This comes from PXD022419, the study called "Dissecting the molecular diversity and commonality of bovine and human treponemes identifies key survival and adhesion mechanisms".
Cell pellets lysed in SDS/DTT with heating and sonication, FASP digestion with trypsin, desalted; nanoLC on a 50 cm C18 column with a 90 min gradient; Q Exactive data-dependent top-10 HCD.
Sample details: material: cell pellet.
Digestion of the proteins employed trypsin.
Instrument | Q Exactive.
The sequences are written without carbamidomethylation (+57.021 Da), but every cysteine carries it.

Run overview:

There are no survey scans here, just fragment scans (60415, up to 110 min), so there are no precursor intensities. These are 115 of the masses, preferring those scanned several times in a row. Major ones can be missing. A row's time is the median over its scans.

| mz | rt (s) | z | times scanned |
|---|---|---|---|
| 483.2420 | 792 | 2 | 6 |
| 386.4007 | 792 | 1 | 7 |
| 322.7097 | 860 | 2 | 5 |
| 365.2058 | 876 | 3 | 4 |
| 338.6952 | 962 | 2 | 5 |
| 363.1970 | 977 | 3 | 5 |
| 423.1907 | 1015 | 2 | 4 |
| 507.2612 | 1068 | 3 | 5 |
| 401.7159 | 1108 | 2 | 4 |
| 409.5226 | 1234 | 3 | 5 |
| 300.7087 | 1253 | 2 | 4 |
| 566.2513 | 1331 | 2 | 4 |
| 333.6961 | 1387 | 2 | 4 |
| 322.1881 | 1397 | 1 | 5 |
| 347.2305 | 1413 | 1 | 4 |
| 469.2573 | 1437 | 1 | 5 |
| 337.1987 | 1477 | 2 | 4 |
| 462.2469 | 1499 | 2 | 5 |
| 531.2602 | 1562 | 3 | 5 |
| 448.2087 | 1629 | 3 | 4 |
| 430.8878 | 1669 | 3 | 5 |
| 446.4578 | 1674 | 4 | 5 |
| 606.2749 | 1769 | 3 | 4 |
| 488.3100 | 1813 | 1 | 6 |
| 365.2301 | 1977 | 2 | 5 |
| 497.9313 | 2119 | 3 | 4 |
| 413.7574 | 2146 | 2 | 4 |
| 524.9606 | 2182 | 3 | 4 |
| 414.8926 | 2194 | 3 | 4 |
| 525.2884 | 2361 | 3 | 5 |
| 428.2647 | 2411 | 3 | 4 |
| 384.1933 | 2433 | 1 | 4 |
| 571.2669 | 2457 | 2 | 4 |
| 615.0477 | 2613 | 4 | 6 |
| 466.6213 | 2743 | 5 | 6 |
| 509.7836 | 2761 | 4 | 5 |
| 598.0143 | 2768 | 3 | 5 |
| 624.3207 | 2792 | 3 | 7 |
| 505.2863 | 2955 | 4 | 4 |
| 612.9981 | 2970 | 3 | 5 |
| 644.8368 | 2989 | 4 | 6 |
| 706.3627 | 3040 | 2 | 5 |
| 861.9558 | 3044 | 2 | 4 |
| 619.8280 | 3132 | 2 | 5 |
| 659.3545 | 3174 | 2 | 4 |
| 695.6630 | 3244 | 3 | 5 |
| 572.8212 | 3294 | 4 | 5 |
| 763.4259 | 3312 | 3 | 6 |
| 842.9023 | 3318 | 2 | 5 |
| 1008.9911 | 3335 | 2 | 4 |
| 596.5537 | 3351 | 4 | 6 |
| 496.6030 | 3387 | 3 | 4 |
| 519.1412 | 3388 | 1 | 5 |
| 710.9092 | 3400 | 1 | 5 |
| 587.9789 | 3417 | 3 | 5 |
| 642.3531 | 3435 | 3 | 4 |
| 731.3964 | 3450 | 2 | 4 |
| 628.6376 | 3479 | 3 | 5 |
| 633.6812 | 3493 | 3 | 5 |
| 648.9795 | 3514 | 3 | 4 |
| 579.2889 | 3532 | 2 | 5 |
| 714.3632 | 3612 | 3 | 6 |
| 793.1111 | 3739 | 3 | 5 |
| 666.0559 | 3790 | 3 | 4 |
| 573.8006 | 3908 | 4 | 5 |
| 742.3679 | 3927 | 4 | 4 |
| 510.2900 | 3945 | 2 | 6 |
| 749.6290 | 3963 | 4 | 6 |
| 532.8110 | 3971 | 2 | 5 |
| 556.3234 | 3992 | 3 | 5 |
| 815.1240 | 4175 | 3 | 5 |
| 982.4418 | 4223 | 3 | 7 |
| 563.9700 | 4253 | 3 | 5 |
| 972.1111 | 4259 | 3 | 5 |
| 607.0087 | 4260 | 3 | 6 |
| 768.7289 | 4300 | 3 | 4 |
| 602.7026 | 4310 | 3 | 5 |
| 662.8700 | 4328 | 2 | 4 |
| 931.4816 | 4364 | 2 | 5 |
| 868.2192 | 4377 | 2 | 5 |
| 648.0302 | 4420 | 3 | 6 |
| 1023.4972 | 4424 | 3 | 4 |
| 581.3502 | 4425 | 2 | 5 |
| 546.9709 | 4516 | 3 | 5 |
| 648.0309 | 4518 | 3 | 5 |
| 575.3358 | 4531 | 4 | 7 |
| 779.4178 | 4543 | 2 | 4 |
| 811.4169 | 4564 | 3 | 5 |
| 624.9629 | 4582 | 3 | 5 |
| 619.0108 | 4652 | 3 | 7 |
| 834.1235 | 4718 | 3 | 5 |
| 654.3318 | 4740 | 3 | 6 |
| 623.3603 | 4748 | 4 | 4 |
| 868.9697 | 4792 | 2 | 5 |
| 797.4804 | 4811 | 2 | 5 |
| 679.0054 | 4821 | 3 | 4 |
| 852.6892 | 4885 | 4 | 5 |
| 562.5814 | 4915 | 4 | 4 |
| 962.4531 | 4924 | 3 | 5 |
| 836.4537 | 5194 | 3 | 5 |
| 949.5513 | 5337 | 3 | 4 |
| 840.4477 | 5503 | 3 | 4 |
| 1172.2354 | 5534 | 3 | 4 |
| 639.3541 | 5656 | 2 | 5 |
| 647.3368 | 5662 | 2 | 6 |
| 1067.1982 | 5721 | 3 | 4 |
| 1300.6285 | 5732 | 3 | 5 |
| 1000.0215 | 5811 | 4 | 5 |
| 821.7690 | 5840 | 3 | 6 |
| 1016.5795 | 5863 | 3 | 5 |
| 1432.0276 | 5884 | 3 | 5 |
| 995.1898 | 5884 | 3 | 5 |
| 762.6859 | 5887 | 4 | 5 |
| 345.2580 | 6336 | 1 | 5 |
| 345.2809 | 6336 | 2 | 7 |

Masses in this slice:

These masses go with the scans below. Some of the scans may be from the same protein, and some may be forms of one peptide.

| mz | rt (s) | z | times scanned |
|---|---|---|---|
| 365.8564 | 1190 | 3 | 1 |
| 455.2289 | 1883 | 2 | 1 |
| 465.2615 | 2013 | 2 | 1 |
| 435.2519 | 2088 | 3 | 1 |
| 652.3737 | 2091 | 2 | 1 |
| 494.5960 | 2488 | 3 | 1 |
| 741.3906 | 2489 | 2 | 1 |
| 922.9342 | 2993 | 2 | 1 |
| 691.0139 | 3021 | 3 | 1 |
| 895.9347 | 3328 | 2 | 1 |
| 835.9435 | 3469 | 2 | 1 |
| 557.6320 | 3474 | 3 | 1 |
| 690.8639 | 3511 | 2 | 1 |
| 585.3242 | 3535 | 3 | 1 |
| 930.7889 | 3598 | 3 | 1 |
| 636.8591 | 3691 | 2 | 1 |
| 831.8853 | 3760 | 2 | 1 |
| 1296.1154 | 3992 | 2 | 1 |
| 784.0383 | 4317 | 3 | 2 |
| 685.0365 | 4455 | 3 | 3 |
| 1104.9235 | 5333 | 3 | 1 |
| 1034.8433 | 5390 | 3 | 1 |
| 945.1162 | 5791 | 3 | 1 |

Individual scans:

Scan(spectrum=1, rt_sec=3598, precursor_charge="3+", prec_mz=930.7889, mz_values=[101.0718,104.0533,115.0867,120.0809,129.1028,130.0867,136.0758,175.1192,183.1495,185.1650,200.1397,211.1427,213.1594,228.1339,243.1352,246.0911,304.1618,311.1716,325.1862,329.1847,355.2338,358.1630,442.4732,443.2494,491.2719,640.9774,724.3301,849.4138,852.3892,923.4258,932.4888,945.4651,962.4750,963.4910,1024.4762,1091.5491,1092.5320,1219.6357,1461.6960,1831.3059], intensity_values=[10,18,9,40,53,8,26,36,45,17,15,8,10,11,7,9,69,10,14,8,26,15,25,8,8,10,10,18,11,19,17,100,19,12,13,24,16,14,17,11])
Annotated peaks: imm. Q = 101.0718 | imm. M = 104.0533 | imm. F = 120.0809 | imm. Y = 136.0758 | y1 = 175.1192 | b2 = 200.1397 | int(LGG) = 228.1339 | y2 = 304.1618 | int(PLGG) = 325.1862 | int(GGLT) = 329.1847 | y6 = 724.3301 | y7 = 852.3892 | y8 = 923.4258 | y9 = 1024.4762
Top hit: AKYMADTNFTSVPLGGLTAQAYADER
Probability correct: 0.90
Other candidates: none found
From: Glutathione hydrolase proenzyme (ggt, A0A0B7GPJ9, Treponema phagedenis)

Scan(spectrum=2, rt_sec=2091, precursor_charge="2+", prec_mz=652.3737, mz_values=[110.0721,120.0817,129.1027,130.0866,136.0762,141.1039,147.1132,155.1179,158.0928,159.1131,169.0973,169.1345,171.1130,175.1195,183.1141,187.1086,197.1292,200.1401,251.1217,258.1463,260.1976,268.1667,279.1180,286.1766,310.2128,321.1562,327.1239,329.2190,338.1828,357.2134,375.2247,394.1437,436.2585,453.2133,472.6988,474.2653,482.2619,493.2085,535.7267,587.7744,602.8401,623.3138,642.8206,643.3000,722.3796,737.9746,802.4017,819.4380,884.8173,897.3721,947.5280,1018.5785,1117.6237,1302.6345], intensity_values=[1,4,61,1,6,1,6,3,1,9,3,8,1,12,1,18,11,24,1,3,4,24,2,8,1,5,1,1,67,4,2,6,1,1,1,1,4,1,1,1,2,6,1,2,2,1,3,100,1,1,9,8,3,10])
Annotated peaks: imm. Y = 136.0762 | y1-NH3 = 158.0928 | a2 = 159.1131 | b2-H2O = 169.0973 | int(PV-CO) = 169.1345 | int(VA) = 171.1130 | y1 = 175.1195 | b2 = 187.1086 | int(PV) = 197.1292 | int(AK) = 200.1401 | int(SVA) = 258.1463 | b3-H2O = 268.1667 | b3 = 286.1766 | int(PVI) = 310.2128 | y2-NH3 = 321.1562 | a4 = 329.2190 | y2 = 338.1828 | b4 = 357.2134 | y3 = 453.2133 | y8^2 = 474.2653 | int(PVIGD) = 482.2619 | y4-NH3 = 493.2085 | y11^2 = 602.8401 | y5 = 623.3138 | y6 = 722.3796 | y7-NH3 = 802.4017 | y7 = 819.4380 | y8 = 947.5280 | y9 = 1018.5785 | y10 = 1117.6237
Top hit: VSVAKPVIGDYR
Probability correct: 0.99
Other candidates: none found
From: Glutathione hydrolase proenzyme (ggt, A0A0B7GPJ9, Treponema phagedenis)

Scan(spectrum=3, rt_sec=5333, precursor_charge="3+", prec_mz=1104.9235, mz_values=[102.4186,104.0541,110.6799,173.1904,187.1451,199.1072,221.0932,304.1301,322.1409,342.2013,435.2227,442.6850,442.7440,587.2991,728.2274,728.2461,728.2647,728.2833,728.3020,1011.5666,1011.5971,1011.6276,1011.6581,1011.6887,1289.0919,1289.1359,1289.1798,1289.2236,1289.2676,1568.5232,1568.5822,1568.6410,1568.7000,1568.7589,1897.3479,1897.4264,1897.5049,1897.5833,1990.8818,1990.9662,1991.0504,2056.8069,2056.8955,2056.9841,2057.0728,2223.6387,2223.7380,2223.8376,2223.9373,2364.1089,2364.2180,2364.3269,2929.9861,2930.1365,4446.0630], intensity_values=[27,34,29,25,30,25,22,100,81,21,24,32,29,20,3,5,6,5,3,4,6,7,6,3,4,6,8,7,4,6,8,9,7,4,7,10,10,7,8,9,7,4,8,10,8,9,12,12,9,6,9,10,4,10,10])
Annotated peaks: b2 = 221.0932 | b3-H2O = 304.1301 | b3 = 322.1409 | b4 = 435.2227 | y24^2 = 1289.1798
Top hit: GYTIISTPPPSSGGTHLIEILNIIENFDVSK
Probability correct: 0.60
Other candidates: none found
From: Glutathione hydrolase proenzyme (ggt, A0A0B7GPJ9, Treponema phagedenis), if the peptide is right

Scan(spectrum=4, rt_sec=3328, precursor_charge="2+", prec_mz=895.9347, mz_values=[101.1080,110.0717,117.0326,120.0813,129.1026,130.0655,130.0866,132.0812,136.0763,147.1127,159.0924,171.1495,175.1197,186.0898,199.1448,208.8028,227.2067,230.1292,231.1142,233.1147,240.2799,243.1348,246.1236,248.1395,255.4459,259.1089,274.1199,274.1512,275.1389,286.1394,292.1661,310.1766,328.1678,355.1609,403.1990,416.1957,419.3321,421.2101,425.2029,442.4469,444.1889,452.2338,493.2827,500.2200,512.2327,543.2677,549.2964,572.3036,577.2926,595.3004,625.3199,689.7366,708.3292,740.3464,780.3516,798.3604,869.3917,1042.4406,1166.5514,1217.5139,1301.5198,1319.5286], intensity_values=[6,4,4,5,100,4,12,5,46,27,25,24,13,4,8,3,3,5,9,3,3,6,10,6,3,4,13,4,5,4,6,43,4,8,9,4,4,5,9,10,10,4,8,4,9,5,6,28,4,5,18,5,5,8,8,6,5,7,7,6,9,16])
Annotated peaks: a1 = 101.1080 | y1-H2O = 129.1026 | y1-NH3 = 130.0866 | imm. Y = 136.0763 | y1 = 147.1127 | b2-H2O = 274.1512 | b2-NH3 = 275.1389 | int(EGV) = 286.1394 | b2 = 292.1661 | y2 = 310.1766 | b3-H2O = 403.1990 | b3 = 421.2101 | y3 = 425.2029 | y4 = 512.2327 | b5 = 577.2926 | y5 = 625.3199 | b6 = 708.3292 | y6 = 740.3464 | y7 = 869.3917 | b10 = 1166.5514
Top hit: KYEGVMTLEDLSDYK
Probability correct: 0.99
Other candidates: none found
From: Glutathione hydrolase proenzyme (ggt, A0A0B7GPJ9, Treponema phagedenis)

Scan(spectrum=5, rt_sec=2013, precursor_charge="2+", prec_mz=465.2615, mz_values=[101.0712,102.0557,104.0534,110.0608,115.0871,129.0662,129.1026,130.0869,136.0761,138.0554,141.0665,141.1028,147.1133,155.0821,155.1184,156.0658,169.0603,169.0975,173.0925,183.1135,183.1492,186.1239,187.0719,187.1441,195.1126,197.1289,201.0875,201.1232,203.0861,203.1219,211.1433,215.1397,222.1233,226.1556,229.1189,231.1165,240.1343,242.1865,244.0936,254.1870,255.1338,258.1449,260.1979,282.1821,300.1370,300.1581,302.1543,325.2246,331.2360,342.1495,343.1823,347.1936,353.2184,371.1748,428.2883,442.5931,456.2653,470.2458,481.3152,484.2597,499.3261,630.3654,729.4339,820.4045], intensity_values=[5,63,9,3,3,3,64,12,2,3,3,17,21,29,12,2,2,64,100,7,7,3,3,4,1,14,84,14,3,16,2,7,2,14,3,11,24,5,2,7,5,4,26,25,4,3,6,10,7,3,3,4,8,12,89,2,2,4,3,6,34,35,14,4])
Annotated peaks: imm. E = 102.0557 | imm. M = 104.0534 | y1-H2O = 129.1026 | y1-NH3 = 130.0869 | int(AP-CO) = 141.1028 | y1 = 147.1133 | int(AP) = 169.0975 | a2 = 173.0925 | b2 = 201.0875 | int(EV-CO) = 201.1232 | int(MA) = 203.0861 | int(VM-CO) = 203.1219 | int(EV) = 229.1189 | int(VM) = 231.1165 | int(APA) = 240.1343 | y2-H2O = 242.1865 | y2 = 260.1979 | int(PAI) = 282.1821 | int(MAP) = 300.1370 | b3 = 300.1581 | int(VMA) = 302.1543 | y3 = 331.2360 | int(APAI) = 353.2184 | int(MAPA) = 371.1748 | y4 = 428.2883 | y5 = 499.3261 | y6 = 630.3654 | y7 = 729.4339
Top hit: AEVMAPAIK
Probability correct: 0.99
Other candidates: none found
From: Glutathione hydrolase proenzyme (ggt, A0A0B7GPJ9, Treponema phagedenis)

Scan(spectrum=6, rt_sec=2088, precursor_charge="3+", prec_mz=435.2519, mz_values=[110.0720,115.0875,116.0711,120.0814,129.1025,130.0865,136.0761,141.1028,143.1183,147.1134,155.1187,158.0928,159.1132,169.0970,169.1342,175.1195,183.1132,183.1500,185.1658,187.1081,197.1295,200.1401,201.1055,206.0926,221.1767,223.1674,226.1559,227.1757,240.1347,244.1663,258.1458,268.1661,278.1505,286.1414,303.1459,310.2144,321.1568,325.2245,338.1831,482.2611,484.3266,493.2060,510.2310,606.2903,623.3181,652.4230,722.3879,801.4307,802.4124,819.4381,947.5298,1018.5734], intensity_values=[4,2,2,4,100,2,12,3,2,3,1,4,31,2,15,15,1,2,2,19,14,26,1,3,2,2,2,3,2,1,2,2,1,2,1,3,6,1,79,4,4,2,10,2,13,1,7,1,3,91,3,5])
The same neutral mass as scan 2, in a different charge state and at about the same time. Shared peaks include scan 2's b2, y1, y2, y5, y6, y7, y8 and y9.
Annotated peaks: imm. Y = 136.0761 | y1-NH3 = 158.0928 | a2 = 159.1132 | b2-H2O = 169.0970 | int(PV-CO) = 169.1342 | y1 = 175.1195 | b2 = 187.1081 | int(PV) = 197.1295 | int(AK) = 200.1401 | int(KP) = 226.1559 | int(SVA-H2O) = 240.1347 | int(SVA) = 258.1458 | b3-H2O = 268.1661 | int(IGD) = 286.1414 | int(PVI) = 310.2144 | y2-NH3 = 321.1568 | int(KPV) = 325.2245 | y2 = 338.1831 | int(PVIGD) = 482.2611 | y4-NH3 = 493.2060 | y4 = 510.2310 | y5-NH3 = 606.2903 | y5 = 623.3181 | y6 = 722.3879 | y7-H2O = 801.4307 | y7-NH3 = 802.4124 | y7 = 819.4381 | y8 = 947.5298 | y9 = 1018.5734
Top hit: VSVAKPVIGDYR
Probability correct: 0.99
Other candidates: none found
From: Glutathione hydrolase proenzyme (ggt, A0A0B7GPJ9, Treponema phagedenis)

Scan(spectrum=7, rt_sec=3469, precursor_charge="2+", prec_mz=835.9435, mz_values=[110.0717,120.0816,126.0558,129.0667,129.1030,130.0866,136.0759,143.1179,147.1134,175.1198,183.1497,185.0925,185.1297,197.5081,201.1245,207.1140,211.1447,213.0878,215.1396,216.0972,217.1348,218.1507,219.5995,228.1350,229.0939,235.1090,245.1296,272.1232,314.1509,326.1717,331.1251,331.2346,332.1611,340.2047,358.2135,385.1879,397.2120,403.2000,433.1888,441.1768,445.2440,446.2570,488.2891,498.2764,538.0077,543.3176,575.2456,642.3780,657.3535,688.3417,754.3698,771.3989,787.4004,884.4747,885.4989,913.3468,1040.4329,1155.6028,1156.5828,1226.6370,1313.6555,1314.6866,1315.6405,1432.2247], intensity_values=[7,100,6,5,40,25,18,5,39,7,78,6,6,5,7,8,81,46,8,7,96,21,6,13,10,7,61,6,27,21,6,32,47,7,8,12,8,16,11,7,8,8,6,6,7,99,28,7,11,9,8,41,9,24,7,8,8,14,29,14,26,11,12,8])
Annotated peaks: imm. F = 120.0816 | int(AG) = 129.0667 | y1-H2O = 129.1030 | y1-NH3 = 130.0866 | y1 = 147.1134 | a2 = 183.1497 | int(PD-CO) = 185.0925 | int(LA) = 185.1297 | y2-NH3 = 201.1245 | int(FS-CO) = 207.1140 | b2 = 211.1447 | int(PD) = 213.0878 | int(SAG) = 216.0972 | int(PF-CO) = 217.1348 | y2 = 218.1507 | int(IN) = 228.1350 | int(NN) = 229.0939 | int(FS) = 235.1090 | int(PF) = 245.1296 | int(GDV) = 272.1232 | int(PFS-H2O) = 314.1509 | int(PDL) = 326.1717 | int(SAGD) = 331.1251 | y3 = 331.2346 | int(PFS) = 332.1611 | b3-H2O = 340.2047 | b3 = 358.2135 | int(PDLA) = 397.2120 | int(PFSA) = 403.2000 | int(NNPD) = 441.1768 | b4 = 445.2440 | y4 = 446.2570 | b5-H2O = 498.2764 | y5 = 543.3176 | int(PFSAGD) = 575.2456 | y6 = 657.3535 | b7 = 688.3417 | y7-NH3 = 754.3698 | y7 = 771.3989 | b8 = 787.4004 | y8 = 884.4747 | y11 = 1155.6028 | y12 = 1226.6370 | y13 = 1313.6555
Top hit: LPFSAGDVINNPDLAK
Probability correct: 0.99
Other candidates: none found
From: Glutathione hydrolase proenzyme (ggt, A0A0B7GPJ9, Treponema phagedenis)

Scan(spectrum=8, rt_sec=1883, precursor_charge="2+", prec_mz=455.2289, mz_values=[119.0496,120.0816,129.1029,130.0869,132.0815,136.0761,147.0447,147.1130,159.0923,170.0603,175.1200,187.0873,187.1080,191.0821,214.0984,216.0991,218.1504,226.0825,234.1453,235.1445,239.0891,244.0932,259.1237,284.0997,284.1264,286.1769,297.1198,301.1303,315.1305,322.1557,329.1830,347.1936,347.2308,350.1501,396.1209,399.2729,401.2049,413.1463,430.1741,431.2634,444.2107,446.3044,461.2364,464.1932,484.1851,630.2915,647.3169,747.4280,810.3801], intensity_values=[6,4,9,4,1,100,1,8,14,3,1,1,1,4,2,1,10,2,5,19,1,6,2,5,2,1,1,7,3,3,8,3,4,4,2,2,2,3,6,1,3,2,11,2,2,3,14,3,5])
Annotated peaks: y1-H2O = 129.1029 | y1-NH3 = 130.0869 | imm. Y = 136.0761 | y1 = 147.1130 | imm. W = 159.0923 | int(NE-CO) = 216.0991 | y2 = 218.1504 | int(NE-H2O) = 226.0825 | a2 = 235.1445 | int(NE) = 244.0932 | int(NEA-H2O) = 297.1198 | int(WN) = 301.1303 | int(NEA) = 315.1305 | int(YW-CO) = 322.1557 | y3-H2O = 329.1830 | y3 = 347.1936 | int(YW) = 350.1501 | int(WNE) = 430.1741 | y4-NH3 = 444.2107 | y4 = 461.2364 | int(YWN) = 464.1932 | y5-NH3 = 630.2915 | y5 = 647.3169 | y6 = 810.3801
Top hit: VYWNEAK
Probability correct: 0.99
Other candidates: none found
From: Glutathione hydrolase proenzyme (ggt, A0A0B7GPJ9, Treponema phagedenis)

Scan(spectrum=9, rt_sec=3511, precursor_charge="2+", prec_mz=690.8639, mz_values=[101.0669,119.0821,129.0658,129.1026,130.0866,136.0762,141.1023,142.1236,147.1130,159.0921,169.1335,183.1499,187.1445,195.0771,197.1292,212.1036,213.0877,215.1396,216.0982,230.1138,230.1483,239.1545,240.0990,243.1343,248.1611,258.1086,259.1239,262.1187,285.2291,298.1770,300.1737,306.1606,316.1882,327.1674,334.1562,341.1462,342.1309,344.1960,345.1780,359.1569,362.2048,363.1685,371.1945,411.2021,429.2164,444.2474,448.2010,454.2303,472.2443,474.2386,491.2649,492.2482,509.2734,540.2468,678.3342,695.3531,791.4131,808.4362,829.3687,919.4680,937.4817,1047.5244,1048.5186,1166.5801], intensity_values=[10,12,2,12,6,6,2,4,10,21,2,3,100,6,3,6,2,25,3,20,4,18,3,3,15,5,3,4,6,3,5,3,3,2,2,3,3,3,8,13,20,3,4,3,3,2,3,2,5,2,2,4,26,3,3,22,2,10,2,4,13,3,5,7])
Annotated peaks: y1-H2O = 129.1026 | y1-NH3 = 130.0866 | y1 = 147.1130 | imm. W = 159.0921 | a2 = 187.1445 | b2-H2O = 197.1292 | int(TQ-H2O) = 212.1036 | b2 = 215.1396 | int(NT) = 216.0982 | int(TQ) = 230.1138 | y2-H2O = 230.1483 | int(QE-H2O) = 240.0990 | int(EL) = 243.1343 | y2 = 248.1611 | int(QE) = 258.1086 | int(FN) = 262.1187 | b3-H2O = 298.1770 | int(LW) = 300.1737 | int(WF-CO) = 306.1606 | b3 = 316.1882 | int(WF) = 334.1562 | int(TQE-H2O) = 341.1462 | y3-H2O = 344.1960 | y3-NH3 = 345.1780 | int(TQE) = 359.1569 | y3 = 362.2048 | int(FNT) = 363.1685 | int(QEL) = 371.1945 | int(ELW-H2O) = 411.2021 | int(ELW) = 429.2164 | b4 = 444.2474 | int(WFN) = 448.2010 | int(LTQE) = 472.2443 | y4-H2O = 491.2649 | y4-NH3 = 492.2482 | y4 = 509.2734 | y5 = 695.3531 | y6-NH3 = 791.4131 | y6 = 808.4362 | y7-H2O = 919.4680 | y7 = 937.4817 | y8-H2O = 1047.5244 | y8-NH3 = 1048.5186 | y9 = 1166.5801
Top hit: TLTQELWFNTK
Probability correct: 0.99
Other candidates: none found
From: Secondary thiamine-phosphate synthase enzyme (FUT82_06740, A0A0B7GQJ0, Treponema phagedenis)

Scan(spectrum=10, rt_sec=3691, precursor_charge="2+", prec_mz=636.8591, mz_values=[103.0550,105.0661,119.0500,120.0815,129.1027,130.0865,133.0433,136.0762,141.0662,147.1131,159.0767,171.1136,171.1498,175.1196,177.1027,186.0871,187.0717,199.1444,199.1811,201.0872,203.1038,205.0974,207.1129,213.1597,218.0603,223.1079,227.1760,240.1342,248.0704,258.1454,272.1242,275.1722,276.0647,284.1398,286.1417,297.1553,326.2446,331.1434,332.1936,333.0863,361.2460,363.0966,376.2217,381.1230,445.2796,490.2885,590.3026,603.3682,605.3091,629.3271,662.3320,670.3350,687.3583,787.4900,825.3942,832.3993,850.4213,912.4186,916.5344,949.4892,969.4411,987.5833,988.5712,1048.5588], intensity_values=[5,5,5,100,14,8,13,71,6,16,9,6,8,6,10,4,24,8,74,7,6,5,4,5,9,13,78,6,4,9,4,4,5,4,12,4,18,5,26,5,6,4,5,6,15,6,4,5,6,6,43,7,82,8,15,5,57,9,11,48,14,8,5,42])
Annotated peaks: y1-H2O = 129.1027 | y1-NH3 = 130.0865 | y1 = 147.1131 | a2 = 159.0767 | b2 = 187.0717 | a3 = 258.1454 | b3 = 286.1417 | y3 = 361.2460 | y4 = 490.2885 | y5 = 603.3682 | b7 = 670.3350 | y7 = 787.4900 | y8 = 916.5344 | y9 = 987.5833
Top hit: GEVAEALIETLK
Probability correct: 0.90
Other candidates: none found
From: Glutathione hydrolase proenzyme (ggt, A0A0B7GPJ9, Treponema phagedenis)

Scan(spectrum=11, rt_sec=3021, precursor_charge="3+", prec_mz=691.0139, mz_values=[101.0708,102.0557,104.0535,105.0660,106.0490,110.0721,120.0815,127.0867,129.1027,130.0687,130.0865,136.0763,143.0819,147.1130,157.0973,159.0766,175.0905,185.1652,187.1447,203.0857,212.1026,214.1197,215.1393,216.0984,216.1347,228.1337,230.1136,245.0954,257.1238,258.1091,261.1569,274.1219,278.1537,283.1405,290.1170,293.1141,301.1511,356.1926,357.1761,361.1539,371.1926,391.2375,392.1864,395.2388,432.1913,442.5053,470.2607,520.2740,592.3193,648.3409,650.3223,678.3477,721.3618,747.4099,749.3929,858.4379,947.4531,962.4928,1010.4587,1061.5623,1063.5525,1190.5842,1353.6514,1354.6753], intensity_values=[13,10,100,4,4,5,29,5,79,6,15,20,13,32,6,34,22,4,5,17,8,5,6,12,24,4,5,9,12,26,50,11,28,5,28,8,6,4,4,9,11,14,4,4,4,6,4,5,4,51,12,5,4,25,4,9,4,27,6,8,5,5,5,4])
Annotated peaks: imm. Q = 101.0708 | imm. E = 102.0557 | imm. M = 104.0535 | y1-H2O = 129.1027 | y1-NH3 = 130.0865 | imm. Y = 136.0763 | int(AA) = 143.0819 | y1 = 147.1130 | int(VG) = 157.0973 | b2 = 159.0766 | int(AM-CO) = 175.0905 | int(AM) = 203.0857 | int(AAS-H2O) = 212.1026 | int(AAA) = 214.1197 | int(SQ) = 216.0984 | int(SK) = 216.1347 | int(QV) = 228.1337 | int(AAS) = 230.1136 | int(GAE) = 258.1091 | int(AMA) = 274.1219 | y2 = 278.1537 | b3 = 290.1170 | int(YE) = 293.1141 | int(AAAS) = 301.1511 | int(QVGA) = 356.1926 | int(VGAE) = 357.1761 | b4 = 361.1539 | int(GAEI) = 371.1926 | y3 = 391.2375 | b5 = 432.1913 | y4 = 520.2740 | y6 = 648.3409 | y7 = 747.4099 | y8-NH3 = 858.4379 | y9 = 962.4928 | b10 = 1010.4587 | y10 = 1061.5623
Top hit: SAMAAASKYEVSQVGAEIMK
Probability correct: 0.99
Other candidates: none found
From: Glutathione hydrolase proenzyme (ggt, A0A0B7GPJ9, Treponema phagedenis)

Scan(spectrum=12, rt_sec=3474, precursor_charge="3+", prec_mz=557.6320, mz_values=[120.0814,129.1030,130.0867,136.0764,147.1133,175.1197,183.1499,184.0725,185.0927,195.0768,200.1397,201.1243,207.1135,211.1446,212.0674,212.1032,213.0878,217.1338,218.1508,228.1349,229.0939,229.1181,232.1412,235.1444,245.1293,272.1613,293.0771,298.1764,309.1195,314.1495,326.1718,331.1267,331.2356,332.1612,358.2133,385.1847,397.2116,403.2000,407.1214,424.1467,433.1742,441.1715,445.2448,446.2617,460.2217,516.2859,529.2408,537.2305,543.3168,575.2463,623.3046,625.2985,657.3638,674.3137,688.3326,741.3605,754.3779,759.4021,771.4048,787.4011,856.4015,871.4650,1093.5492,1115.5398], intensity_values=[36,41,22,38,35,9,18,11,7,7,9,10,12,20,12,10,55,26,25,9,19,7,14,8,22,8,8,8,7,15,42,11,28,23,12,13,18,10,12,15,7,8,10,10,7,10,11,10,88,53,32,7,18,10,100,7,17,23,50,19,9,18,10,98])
Same neutral mass as scan 7, at another charge and at about the same time. The peaks in common include that scan's b8, y1, y2, y3, y4, y5, y6 and y7.
Annotated peaks: imm. F = 120.0814 | y1-H2O = 129.1030 | y1-NH3 = 130.0867 | y1 = 147.1133 | a2 = 183.1499 | y2-H2O = 200.1397 | y2-NH3 = 201.1243 | b2 = 211.1446 | y2 = 218.1508 | y5^2 = 272.1613 | int(PFS-H2O) = 314.1495 | int(PDL) = 326.1718 | int(SAGD) = 331.1267 | y3 = 331.2356 | int(PFS) = 332.1612 | b3 = 358.2133 | int(PDLA) = 397.2116 | int(PFSA) = 403.2000 | int(NNPD) = 441.1715 | b4 = 445.2448 | y4 = 446.2617 | int(PFSAG) = 460.2217 | b5 = 516.2859 | y5 = 543.3168 | int(PFSAGD) = 575.2463 | y6 = 657.3638 | b7 = 688.3326 | y7-NH3 = 754.3779 | a8 = 759.4021 | y7 = 771.4048 | b8 = 787.4011
Top hit: LPFSAGDVINNPDLAK
Probability correct: 0.99
Other candidates: none found
From: Glutathione hydrolase proenzyme (ggt, A0A0B7GPJ9, Treponema phagedenis)

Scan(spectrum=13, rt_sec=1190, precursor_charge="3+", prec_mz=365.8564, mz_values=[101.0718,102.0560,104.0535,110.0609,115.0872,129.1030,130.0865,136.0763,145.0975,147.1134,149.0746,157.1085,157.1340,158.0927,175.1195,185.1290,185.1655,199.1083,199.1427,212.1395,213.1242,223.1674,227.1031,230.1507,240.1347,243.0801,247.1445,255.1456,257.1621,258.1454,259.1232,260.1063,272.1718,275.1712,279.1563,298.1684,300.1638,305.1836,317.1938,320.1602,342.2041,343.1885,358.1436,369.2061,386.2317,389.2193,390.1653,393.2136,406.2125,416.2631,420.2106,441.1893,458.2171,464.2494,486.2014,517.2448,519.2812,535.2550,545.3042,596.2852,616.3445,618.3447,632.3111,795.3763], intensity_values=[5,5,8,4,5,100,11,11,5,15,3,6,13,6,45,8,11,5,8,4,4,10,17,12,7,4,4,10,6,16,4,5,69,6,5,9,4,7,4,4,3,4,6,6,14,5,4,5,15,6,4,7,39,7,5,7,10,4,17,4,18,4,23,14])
Annotated peaks: imm. Q = 101.0718 | imm. E = 102.0560 | imm. M = 104.0535 | y1-H2O = 129.1030 | y1-NH3 = 130.0865 | imm. Y = 136.0763 | a2 = 145.0975 | y1 = 147.1134 | y2-H2O = 257.1621 | y2-NH3 = 258.1454 | y4-H2O^2 = 259.1232 | y2 = 275.1712 | int(PEM) = 358.1436 | int(KYP) = 389.2193 | int(YPE) = 390.1653 | int(TKY) = 393.2136 | y3 = 406.2125 | b4 = 464.2494 | int(PEMQ) = 486.2014 | y4-H2O = 517.2448 | y4 = 535.2550 | y5 = 632.3111 | y6 = 795.3763
Top hit: ATKYPEMQK
Probability correct: 0.99
Other candidates: none found
From: Glutathione hydrolase proenzyme (ggt, A0A0B7GPJ9, Treponema phagedenis)
Further peaks fit a co-eluting peptide: IAEVAAR (2+), giving y1 = 175.1195 | b2 = 185.1290 | y3 = 317.1938 | y4 = 416.2631 | y5 = 545.3042 | y6 = 616.3445

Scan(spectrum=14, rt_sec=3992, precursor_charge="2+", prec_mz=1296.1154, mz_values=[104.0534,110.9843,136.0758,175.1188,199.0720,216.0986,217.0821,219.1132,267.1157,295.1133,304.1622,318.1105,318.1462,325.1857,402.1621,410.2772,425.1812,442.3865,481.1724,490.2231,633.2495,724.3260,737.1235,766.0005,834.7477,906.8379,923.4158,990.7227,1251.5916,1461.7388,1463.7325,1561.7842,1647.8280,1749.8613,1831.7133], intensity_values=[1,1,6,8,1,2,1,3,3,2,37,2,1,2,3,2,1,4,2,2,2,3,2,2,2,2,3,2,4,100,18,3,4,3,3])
Compared with scan 1, this peptide measures about 199.13 Da lighter. Recurring here: scan 1's y1, y2, y6 and y8.
Annotated peaks: imm. M = 104.0534 | imm. Y = 136.0758 | y1 = 175.1188 | int(DT-H2O) = 199.0720 | int(TN) = 216.0986 | int(DT) = 217.0821 | a2 = 267.1157 | b2 = 295.1133 | y2 = 304.1622 | int(MAD) = 318.1105 | int(PLGG) = 325.1857 | y3-NH3 = 402.1621 | b4 = 481.1724 | y4 = 490.2231 | y6 = 724.3260 | y8 = 923.4158 | y12 = 1251.5916 | y14 = 1461.7388 | y16 = 1647.8280
Top hit: YMADTNFTSVPLGGLTAQAYADER
Probability correct: 0.90
Other candidates: none found
From: Glutathione hydrolase proenzyme (ggt, A0A0B7GPJ9, Treponema phagedenis)

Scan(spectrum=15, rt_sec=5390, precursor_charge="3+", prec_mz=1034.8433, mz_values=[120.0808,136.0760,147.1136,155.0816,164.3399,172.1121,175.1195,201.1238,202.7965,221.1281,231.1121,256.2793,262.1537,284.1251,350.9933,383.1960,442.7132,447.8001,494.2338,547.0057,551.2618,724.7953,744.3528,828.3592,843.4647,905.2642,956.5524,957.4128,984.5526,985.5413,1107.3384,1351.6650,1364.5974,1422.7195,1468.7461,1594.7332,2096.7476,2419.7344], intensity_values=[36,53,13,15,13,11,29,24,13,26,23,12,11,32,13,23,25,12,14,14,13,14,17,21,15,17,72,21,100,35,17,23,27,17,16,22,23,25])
Annotated peaks: imm. Y = 136.0760 | y1 = 175.1195 | y2 = 262.1537 | int(PGE) = 284.1251 | int(PGEV) = 383.1960 | y4 = 494.2338 | y5 = 551.2618 | y7 = 828.3592 | a10 = 956.5524 | y8 = 957.4128 | b10 = 984.5526 | y11 = 1364.5974
Top hit: IREGGLSSAIPGEVAGMLYMLENYGTMSR
Probability correct: 0.90
Other candidates: none found
From: Glutathione hydrolase proenzyme (ggt, A0A0B7GPJ9, Treponema phagedenis)

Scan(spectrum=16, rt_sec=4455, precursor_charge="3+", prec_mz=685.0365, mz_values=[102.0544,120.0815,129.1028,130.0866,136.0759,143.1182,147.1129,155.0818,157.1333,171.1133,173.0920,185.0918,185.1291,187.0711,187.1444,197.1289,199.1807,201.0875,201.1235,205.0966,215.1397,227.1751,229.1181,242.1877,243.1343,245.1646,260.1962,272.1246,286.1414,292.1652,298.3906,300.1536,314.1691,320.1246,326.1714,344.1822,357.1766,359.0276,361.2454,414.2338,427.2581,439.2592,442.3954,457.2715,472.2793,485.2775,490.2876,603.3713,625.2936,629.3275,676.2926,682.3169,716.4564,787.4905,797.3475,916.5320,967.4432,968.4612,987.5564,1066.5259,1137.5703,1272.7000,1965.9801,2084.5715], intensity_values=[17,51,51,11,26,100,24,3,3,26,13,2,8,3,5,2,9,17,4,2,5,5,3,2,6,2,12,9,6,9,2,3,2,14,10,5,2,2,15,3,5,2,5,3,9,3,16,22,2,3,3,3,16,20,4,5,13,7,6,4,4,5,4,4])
Compared with scan 10, the neutral mass is about 780.38 Da heavier. The peaks in common include scan 10's y1, y3, y4, y5, y7 and y8. Moved by the same mass: that scan's b2 to 967.4432 (b9 here), b3 to 1066.5259 (b10 here).
Annotated peaks: imm. E = 102.0544 | imm. F = 120.0815 | y1-H2O = 129.1028 | y1-NH3 = 130.0866 | imm. Y = 136.0759 | a2 = 143.1182 | y1 = 147.1129 | int(AL-CO) = 157.1333 | b2 = 171.1133 | int(AE-CO) = 173.0920 | int(AL) = 185.1291 | int(GE) = 187.0711 | int(TL-CO) = 187.1444 | int(TL-H2O) = 197.1289 | int(LI-CO) = 199.1807 | int(AE) = 201.0875 | int(LD-CO) = 201.1235 | int(GF) = 205.0966 | int(TL) = 215.1397 | int(LI) = 227.1751 | int(LD) = 229.1181 | y2-H2O = 242.1877 | int(IE) = 243.1343 | y2 = 260.1962 | int(AEA) = 272.1246 | b3 = 286.1414 | int(YK) = 292.1652 | int(EVA) = 300.1536 | int(EAL) = 314.1691 | int(DGF) = 320.1246 | int(IET-H2O) = 326.1714 | int(IET) = 344.1822 | int(GEVA) = 357.1766 | y3 = 361.2454 | int(KGEV) = 414.2338 | int(EALI) = 427.2581 | y4-H2O = 472.2793 | y9-H2O^2 = 485.2775 | y4 = 490.2876 | y5 = 603.3713 | b12-NH3^2 = 625.2936 | y6 = 716.4564 | y7 = 787.4905 | y8 = 916.5320 | b9 = 967.4432 | y9 = 987.5564 | b10 = 1066.5259 | b11 = 1137.5703 | y12 = 1272.7000
Top hit: GLDGFYKGEVAEALIETLK
Probability correct: 0.99
Other candidates: none found
From: Glutathione hydrolase proenzyme (ggt, A0A0B7GPJ9, Treponema phagedenis)

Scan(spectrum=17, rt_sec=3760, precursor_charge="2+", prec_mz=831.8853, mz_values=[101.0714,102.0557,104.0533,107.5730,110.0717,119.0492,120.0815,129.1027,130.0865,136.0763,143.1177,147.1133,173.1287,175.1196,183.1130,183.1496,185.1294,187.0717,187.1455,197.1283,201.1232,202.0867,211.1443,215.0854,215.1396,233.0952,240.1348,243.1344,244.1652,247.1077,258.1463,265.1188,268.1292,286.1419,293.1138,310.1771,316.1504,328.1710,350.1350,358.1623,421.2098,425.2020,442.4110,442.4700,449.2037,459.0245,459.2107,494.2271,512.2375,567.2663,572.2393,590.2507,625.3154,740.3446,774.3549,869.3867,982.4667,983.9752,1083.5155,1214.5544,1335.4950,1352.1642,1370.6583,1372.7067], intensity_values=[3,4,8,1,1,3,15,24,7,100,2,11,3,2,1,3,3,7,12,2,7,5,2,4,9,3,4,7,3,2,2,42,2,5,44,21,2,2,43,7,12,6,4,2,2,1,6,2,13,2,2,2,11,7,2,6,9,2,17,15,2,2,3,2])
Against scan 4, this peptide measures about 128.10 Da lighter. The peaks in common include that scan's y1, y2, y3, y4, y5, y6 and y7. Moved by the same mass: scan 4's b3 to 293.1138 (b2 here), b5 to 449.2037 (b4 here).
Annotated peaks: imm. E = 102.0557 | imm. M = 104.0533 | y1-H2O = 129.1027 | y1-NH3 = 130.0865 | imm. Y = 136.0763 | y1 = 147.1133 | int(LS-CO) = 173.1287 | int(LS-H2O) = 183.1130 | int(EG) = 187.0717 | int(TL-CO) = 187.1455 | int(TL-H2O) = 197.1283 | int(LS) = 201.1232 | int(MT-H2O) = 215.0854 | int(TL) = 215.1396 | int(MT) = 233.0952 | int(LE) = 243.1344 | a2 = 265.1188 | int(EGV-H2O) = 268.1292 | int(EGV) = 286.1419 | b2 = 293.1138 | y2 = 310.1771 | int(DLS) = 316.1504 | b3 = 350.1350 | int(LED) = 358.1623 | a4 = 421.2098 | y3 = 425.2020 | b4 = 449.2037 | int(TLED) = 459.2107 | y4-H2O = 494.2271 | y4 = 512.2375 | y5 = 625.3154 | y6 = 740.3446 | y7 = 869.3867 | y8 = 982.4667 | y9 = 1083.5155 | y10 = 1214.5544 | y12 = 1370.6583
Top hit: YEGVMTLEDLSDYK
Probability correct: 0.99
Other candidates: none found
From: Glutathione hydrolase proenzyme (ggt, A0A0B7GPJ9, Treponema phagedenis)

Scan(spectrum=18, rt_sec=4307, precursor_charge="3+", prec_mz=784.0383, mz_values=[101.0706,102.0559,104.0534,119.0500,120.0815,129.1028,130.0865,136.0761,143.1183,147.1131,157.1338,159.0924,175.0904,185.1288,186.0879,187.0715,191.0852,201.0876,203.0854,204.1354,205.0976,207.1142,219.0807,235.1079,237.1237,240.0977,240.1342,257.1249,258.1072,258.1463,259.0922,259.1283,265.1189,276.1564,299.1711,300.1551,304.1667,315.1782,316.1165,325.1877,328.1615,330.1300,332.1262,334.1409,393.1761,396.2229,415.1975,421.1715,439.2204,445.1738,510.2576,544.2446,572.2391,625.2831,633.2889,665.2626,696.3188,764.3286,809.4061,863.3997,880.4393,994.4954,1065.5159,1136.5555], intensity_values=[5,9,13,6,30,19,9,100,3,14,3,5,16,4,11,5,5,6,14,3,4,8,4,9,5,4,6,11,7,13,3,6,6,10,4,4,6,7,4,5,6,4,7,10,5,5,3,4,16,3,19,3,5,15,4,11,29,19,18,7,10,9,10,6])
Annotated peaks: imm. E = 102.0559 | imm. M = 104.0534 | imm. F = 120.0815 | y1-H2O = 129.1028 | y1-NH3 = 130.0865 | imm. Y = 136.0761 | y1 = 147.1131 | int(AI-CO) = 157.1338 | a2 = 175.0904 | int(AI) = 185.1288 | int(AN) = 186.0879 | int(EG) = 187.0715 | int(AE) = 201.0876 | b2 = 203.0854 | int(GF) = 205.0976 | int(YA-CO) = 207.1142 | int(YA) = 235.1079 | int(TY-CO) = 237.1237 | int(AAN) = 257.1249 | int(ADA) = 258.1072 | y2-H2O = 258.1463 | int(EE) = 259.0922 | y2-NH3 = 259.1283 | int(TY) = 265.1189 | y2 = 276.1564 | int(NAI) = 299.1711 | int(IAD) = 300.1551 | int(GFV) = 304.1667 | int(EEG) = 316.1165 | int(AANA) = 328.1615 | int(AEE) = 330.1300 | b3 = 332.1262 | int(EGF) = 334.1409 | int(ADAY) = 421.1715 | y3 = 439.2204 | y4 = 510.2576 | y5 = 625.2831 | b6 = 665.2626 | y6 = 696.3188 | b7 = 764.3286 | y7 = 809.4061 | b8 = 863.3997 | y8 = 880.4393 | y9 = 994.4954 | y10 = 1065.5159 | y11 = 1136.5555
Top hit: MAEEGFVVSTYAANAIADAYEK
Probability correct: 0.99
Other candidates: none found
From: Glutathione hydrolase proenzyme (ggt, A0A0B7GPJ9, Treponema phagedenis)

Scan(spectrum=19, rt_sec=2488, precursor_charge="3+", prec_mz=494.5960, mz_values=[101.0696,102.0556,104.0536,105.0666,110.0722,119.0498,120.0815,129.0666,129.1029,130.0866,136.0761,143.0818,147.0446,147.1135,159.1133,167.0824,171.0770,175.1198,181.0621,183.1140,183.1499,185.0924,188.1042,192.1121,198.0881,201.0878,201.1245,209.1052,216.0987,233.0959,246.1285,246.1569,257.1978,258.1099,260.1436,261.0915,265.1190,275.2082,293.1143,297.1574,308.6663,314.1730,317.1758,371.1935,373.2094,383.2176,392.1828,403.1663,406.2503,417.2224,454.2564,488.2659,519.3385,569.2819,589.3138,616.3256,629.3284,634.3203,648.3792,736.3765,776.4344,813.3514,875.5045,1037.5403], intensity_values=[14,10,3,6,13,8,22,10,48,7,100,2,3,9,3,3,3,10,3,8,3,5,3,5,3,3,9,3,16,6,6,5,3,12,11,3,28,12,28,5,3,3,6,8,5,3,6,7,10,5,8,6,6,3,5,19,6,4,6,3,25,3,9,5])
Annotated peaks: imm. E = 102.0556 | imm. M = 104.0536 | int(GA) = 129.0666 | y1-H2O = 129.1029 | y1-NH3 = 130.0866 | imm. Y = 136.0761 | y1 = 147.1135 | int(SQ-CO) = 188.1042 | int(SQ-H2O) = 198.0881 | int(AE) = 201.0878 | int(SQ) = 216.0987 | y2-H2O = 257.1978 | int(GAE) = 258.1099 | int(MK) = 260.1436 | a2 = 265.1190 | y2 = 275.2082 | b2 = 293.1143 | int(AEI) = 314.1730 | int(GAEI) = 371.1935 | b3 = 392.1828 | y3 = 406.2503 | y4 = 519.3385 | y5 = 648.3792 | y7 = 776.4344 | y8 = 875.5045
Top hit: YEVSQVGAEIMKK
Probability correct: 0.99
Other candidates: none found
From: Glutathione hydrolase proenzyme (ggt, A0A0B7GPJ9, Treponema phagedenis)

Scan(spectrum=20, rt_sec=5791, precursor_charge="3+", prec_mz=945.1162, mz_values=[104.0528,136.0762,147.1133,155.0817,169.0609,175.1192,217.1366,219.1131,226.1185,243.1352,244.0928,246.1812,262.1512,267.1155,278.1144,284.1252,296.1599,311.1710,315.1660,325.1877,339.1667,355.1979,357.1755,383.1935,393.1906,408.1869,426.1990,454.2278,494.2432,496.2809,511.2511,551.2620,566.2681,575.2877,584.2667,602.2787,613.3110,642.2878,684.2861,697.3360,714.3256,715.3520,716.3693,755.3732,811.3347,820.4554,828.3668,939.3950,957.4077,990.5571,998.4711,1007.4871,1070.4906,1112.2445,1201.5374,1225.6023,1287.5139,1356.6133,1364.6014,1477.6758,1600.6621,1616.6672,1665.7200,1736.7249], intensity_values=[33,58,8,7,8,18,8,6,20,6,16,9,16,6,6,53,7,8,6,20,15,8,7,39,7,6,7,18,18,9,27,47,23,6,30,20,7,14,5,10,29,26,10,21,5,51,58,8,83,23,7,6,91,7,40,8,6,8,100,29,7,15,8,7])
Against scan 15, the neutral mass is about 269.18 Da lighter. The peaks in common include that scan's y1, y2, y4, y5, y7, y8 and y11.
Annotated peaks: imm. M = 104.0528 | imm. Y = 136.0762 | int(PG) = 155.0817 | b2-H2O = 169.0609 | y1 = 175.1192 | int(LE) = 243.1352 | b3 = 244.0928 | y2 = 262.1512 | int(NY) = 278.1144 | int(PGE) = 284.1252 | int(GGLS) = 315.1660 | b4-H2O = 339.1667 | b4 = 357.1755 | int(PGEV) = 383.1935 | y3 = 393.1906 | b5-H2O = 426.1990 | int(PGEVA) = 454.2278 | y4 = 494.2432 | int(PGEVAG) = 511.2511 | y5 = 551.2620 | b7-H2O = 584.2667 | b7 = 602.2787 | y6 = 714.3256 | b8 = 715.3520 | y7-NH3 = 811.3347 | y7 = 828.3668 | y8-H2O = 939.3950 | y8 = 957.4077 | b11 = 998.4711 | y9 = 1070.4906 | y10 = 1201.5374 | b14 = 1225.6023 | y11 = 1364.6014 | y12 = 1477.6758 | y14 = 1665.7200
Top hit: EGGLSSAIPGEVAGMLYMLENYGTMSR
Probability correct: 0.99
Other candidates: none found
From: Glutathione hydrolase proenzyme (ggt, A0A0B7GPJ9, Treponema phagedenis)

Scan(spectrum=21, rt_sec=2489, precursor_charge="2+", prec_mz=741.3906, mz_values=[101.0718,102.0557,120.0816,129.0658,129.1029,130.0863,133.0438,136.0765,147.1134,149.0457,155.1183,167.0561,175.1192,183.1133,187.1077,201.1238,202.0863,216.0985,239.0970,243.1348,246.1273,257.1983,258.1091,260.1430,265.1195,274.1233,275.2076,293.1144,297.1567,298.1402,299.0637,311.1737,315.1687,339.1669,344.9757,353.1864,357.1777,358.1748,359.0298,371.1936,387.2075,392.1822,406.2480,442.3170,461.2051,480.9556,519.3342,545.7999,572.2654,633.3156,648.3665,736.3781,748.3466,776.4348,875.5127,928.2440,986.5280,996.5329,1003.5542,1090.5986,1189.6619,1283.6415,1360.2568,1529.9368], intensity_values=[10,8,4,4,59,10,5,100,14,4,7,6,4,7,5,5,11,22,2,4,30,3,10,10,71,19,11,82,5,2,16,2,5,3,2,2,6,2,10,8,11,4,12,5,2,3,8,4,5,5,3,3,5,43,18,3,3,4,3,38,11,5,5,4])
Same neutral mass as scan 19, at another charge and at about the same time. Shared peaks include that scan's b3, y1, y2, y3, y4, y5, y7 and y8.
Annotated peaks: imm. Q = 101.0718 | imm. E = 102.0557 | int(GA) = 129.0658 | y1-H2O = 129.1029 | y1-NH3 = 130.0863 | imm. Y = 136.0765 | y1 = 147.1134 | int(VS) = 187.1077 | int(SQ) = 216.0985 | int(EI) = 243.1348 | y2-H2O = 257.1983 | int(GAE) = 258.1091 | int(MK) = 260.1430 | a2 = 265.1195 | y2 = 275.2076 | b2 = 293.1144 | int(VSQ-H2O) = 297.1567 | int(VSQ) = 315.1687 | int(VGAE) = 357.1777 | int(GAEI) = 371.1936 | b3 = 392.1822 | y3 = 406.2480 | b4-H2O = 461.2051 | y4 = 519.3342 | y10^2 = 545.7999 | y5 = 648.3665 | y7 = 776.4348 | y8 = 875.5127 | y9-NH3 = 986.5280 | y9 = 1003.5542 | y10 = 1090.5986 | y11 = 1189.6619
Top hit: YEVSQVGAEIMKK
Probability correct: 0.99
Other candidates: none found
From: Glutathione hydrolase proenzyme (ggt, A0A0B7GPJ9, Treponema phagedenis)

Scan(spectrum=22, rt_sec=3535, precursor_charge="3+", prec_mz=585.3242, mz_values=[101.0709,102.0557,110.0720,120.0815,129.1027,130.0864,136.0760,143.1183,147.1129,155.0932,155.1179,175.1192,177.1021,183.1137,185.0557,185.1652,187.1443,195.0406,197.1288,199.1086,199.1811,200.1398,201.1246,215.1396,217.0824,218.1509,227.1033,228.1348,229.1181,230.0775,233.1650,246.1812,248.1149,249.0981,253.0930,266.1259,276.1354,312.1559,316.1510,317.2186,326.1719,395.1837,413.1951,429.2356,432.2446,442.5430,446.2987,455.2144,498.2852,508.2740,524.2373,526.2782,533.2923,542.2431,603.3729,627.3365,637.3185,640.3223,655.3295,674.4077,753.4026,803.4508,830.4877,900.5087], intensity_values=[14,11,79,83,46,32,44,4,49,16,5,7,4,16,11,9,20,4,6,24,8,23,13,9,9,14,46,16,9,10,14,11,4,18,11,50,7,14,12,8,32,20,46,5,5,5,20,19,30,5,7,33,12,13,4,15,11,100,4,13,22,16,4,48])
Annotated peaks: imm. Q = 101.0709 | imm. E = 102.0557 | imm. H = 110.0720 | imm. F = 120.0815 | y1-H2O = 129.1027 | y1-NH3 = 130.0864 | y1 = 147.1129 | int(SL-H2O) = 183.1137 | int(TP) = 199.1086 | int(IN-CO) = 200.1398 | int(SL) = 201.1246 | y4-NH3^2 = 215.1396 | int(ES) = 217.0824 | int(PE) = 227.1033 | int(IN) = 228.1348 | int(EV) = 229.1181 | y2 = 246.1812 | b2-H2O = 248.1149 | b2-NH3 = 249.0981 | b2 = 266.1259 | int(QF) = 276.1354 | b5-NH3^2 = 312.1559 | int(VES) = 316.1510 | int(PEV) = 326.1719 | b3-H2O = 395.1837 | b3 = 413.1951 | int(VESL) = 429.2356 | y4 = 446.2987 | int(PEVE) = 455.2144 | a4 = 498.2852 | b4-H2O = 508.2740 | b4 = 526.2782 | int(PEVES) = 542.2431 | b5 = 640.3223 | int(PEVESL) = 655.3295 | y6 = 674.4077 | b6 = 753.4026 | y7 = 803.4508 | y8 = 900.5087
Top hit: HQFINITPEVESLVK
Probability correct: 0.99
Other candidates: none found
From: Secondary thiamine-phosphate synthase enzyme (FUT82_06740, A0A0B7GQJ0, Treponema phagedenis)

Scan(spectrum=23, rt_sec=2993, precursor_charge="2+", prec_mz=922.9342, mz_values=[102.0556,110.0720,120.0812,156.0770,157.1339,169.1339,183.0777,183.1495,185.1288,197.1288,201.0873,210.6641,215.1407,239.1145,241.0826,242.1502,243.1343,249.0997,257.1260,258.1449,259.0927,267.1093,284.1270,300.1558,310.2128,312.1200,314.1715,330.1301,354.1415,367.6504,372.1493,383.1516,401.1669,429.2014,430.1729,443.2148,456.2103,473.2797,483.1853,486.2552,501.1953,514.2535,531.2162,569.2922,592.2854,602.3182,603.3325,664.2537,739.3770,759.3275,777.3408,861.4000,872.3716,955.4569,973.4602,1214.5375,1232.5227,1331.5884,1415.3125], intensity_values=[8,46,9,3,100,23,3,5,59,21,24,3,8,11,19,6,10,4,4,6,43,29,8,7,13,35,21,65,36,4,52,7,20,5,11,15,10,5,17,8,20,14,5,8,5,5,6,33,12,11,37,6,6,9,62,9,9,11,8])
Annotated peaks: imm. E = 102.0556 | imm. H = 110.0720 | a2 = 157.1339 | int(PV-CO) = 169.1339 | int(EA-H2O) = 183.0777 | b2 = 185.1288 | int(PV) = 197.1288 | int(EA) = 201.0873 | int(IE-CO) = 215.1407 | int(HT) = 239.1145 | int(EE-H2O) = 241.0826 | int(IE) = 243.1343 | int(EH-H2O) = 249.0997 | int(AVS) = 258.1449 | int(EE) = 259.0927 | int(EH) = 267.1093 | int(EAV) = 300.1558 | int(PVL) = 310.2128 | int(EEA-H2O) = 312.1200 | b3 = 314.1715 | int(EEA) = 330.1301 | y3-H2O = 354.1415 | y3 = 372.1493 | int(YEH) = 430.1729 | b4 = 443.2148 | y4-H2O = 483.1853 | a5 = 486.2552 | y4 = 501.1953 | b5 = 514.2535 | int(YEHT) = 531.2162 | int(PVLYE) = 602.3182 | y5 = 664.2537 | int(PVLYEH) = 739.3770 | y6-H2O = 759.3275 | y6 = 777.3408 | y8-H2O = 955.4569 | y8 = 973.4602 | y11-H2O = 1214.5375 | y11 = 1232.5227 | y12 = 1331.5884
Top hit: AIEEAVSGDPVLYEHTD
Probability correct: 0.99
Other candidates: none found
From: Glutathione hydrolase proenzyme (ggt, A0A0B7GPJ9, Treponema phagedenis)

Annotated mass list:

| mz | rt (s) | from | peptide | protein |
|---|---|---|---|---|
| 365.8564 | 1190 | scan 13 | ATKYPEMQK | ggt |
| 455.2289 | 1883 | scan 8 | VYWNEAK | ggt |
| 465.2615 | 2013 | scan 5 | AEVMAPAIK | ggt |
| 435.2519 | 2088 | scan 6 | VSVAKPVIGDYR | ggt |
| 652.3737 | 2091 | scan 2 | VSVAKPVIGDYR | ggt |
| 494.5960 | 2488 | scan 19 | YEVSQVGAEIMKK | ggt |
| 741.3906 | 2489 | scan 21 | YEVSQVGAEIMKK | ggt |
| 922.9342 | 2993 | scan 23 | AIEEAVSGDPVLYEHTD | ggt |
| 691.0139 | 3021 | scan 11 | SAMAAASKYEVSQVGAEIMK | ggt |
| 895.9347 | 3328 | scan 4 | KYEGVMTLEDLSDYK | ggt |
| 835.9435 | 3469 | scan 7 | LPFSAGDVINNPDLAK | ggt |
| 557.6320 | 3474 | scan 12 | LPFSAGDVINNPDLAK | ggt |
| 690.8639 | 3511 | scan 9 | TLTQELWFNTK | Secondary thiamine-phosphate synthase enzyme (A0A0B7GQJ0) |
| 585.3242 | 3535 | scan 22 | HQFINITPEVESLVK | Secondary thiamine-phosphate synthase enzyme (A0A0B7GQJ0) |
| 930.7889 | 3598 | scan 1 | AKYMADTNFTSVPLGGLTAQAYADER | ggt |
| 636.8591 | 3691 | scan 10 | GEVAEALIETLK | ggt |
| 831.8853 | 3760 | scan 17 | YEGVMTLEDLSDYK | ggt |
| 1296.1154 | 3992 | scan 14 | YMADTNFTSVPLGGLTAQAYADER | ggt |
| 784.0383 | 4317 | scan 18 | MAEEGFVVSTYAANAIADAYEK | ggt |
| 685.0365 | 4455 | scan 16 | GLDGFYKGEVAEALIETLK | ggt |
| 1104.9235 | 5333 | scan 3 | GYTIISTPPPSSGGTHLIEILNIIENFDVSK (uncertain) | ggt, if the peptide is right |
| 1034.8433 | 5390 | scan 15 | IREGGLSSAIPGEVAGMLYMLENYGTMSR | ggt |
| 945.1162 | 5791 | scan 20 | EGGLSSAIPGEVAGMLYMLENYGTMSR | ggt |

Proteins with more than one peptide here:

- Scans 1, 2, 4, 5, 6, 7, 8, 10, 11, 12, 13, 14, 15, 16, 17, 18, 19, 20, 21 and 23: 17 peptides of Glutathione hydrolase proenzyme (ggt, A0A0B7GPJ9, Treponema phagedenis). These scans cover residues 67-87, 156-247, 256-301, 356-381 and 389-405 of its 593 residues. Scan 3 may belong here too.
- Scans 9 and 22: 2 peptides of Secondary thiamine-phosphate synthase enzyme (FUT82_06740, A0A0B7GQJ0, Treponema phagedenis). These scans cover residues 3-13 and 16-30 of its 138 residues.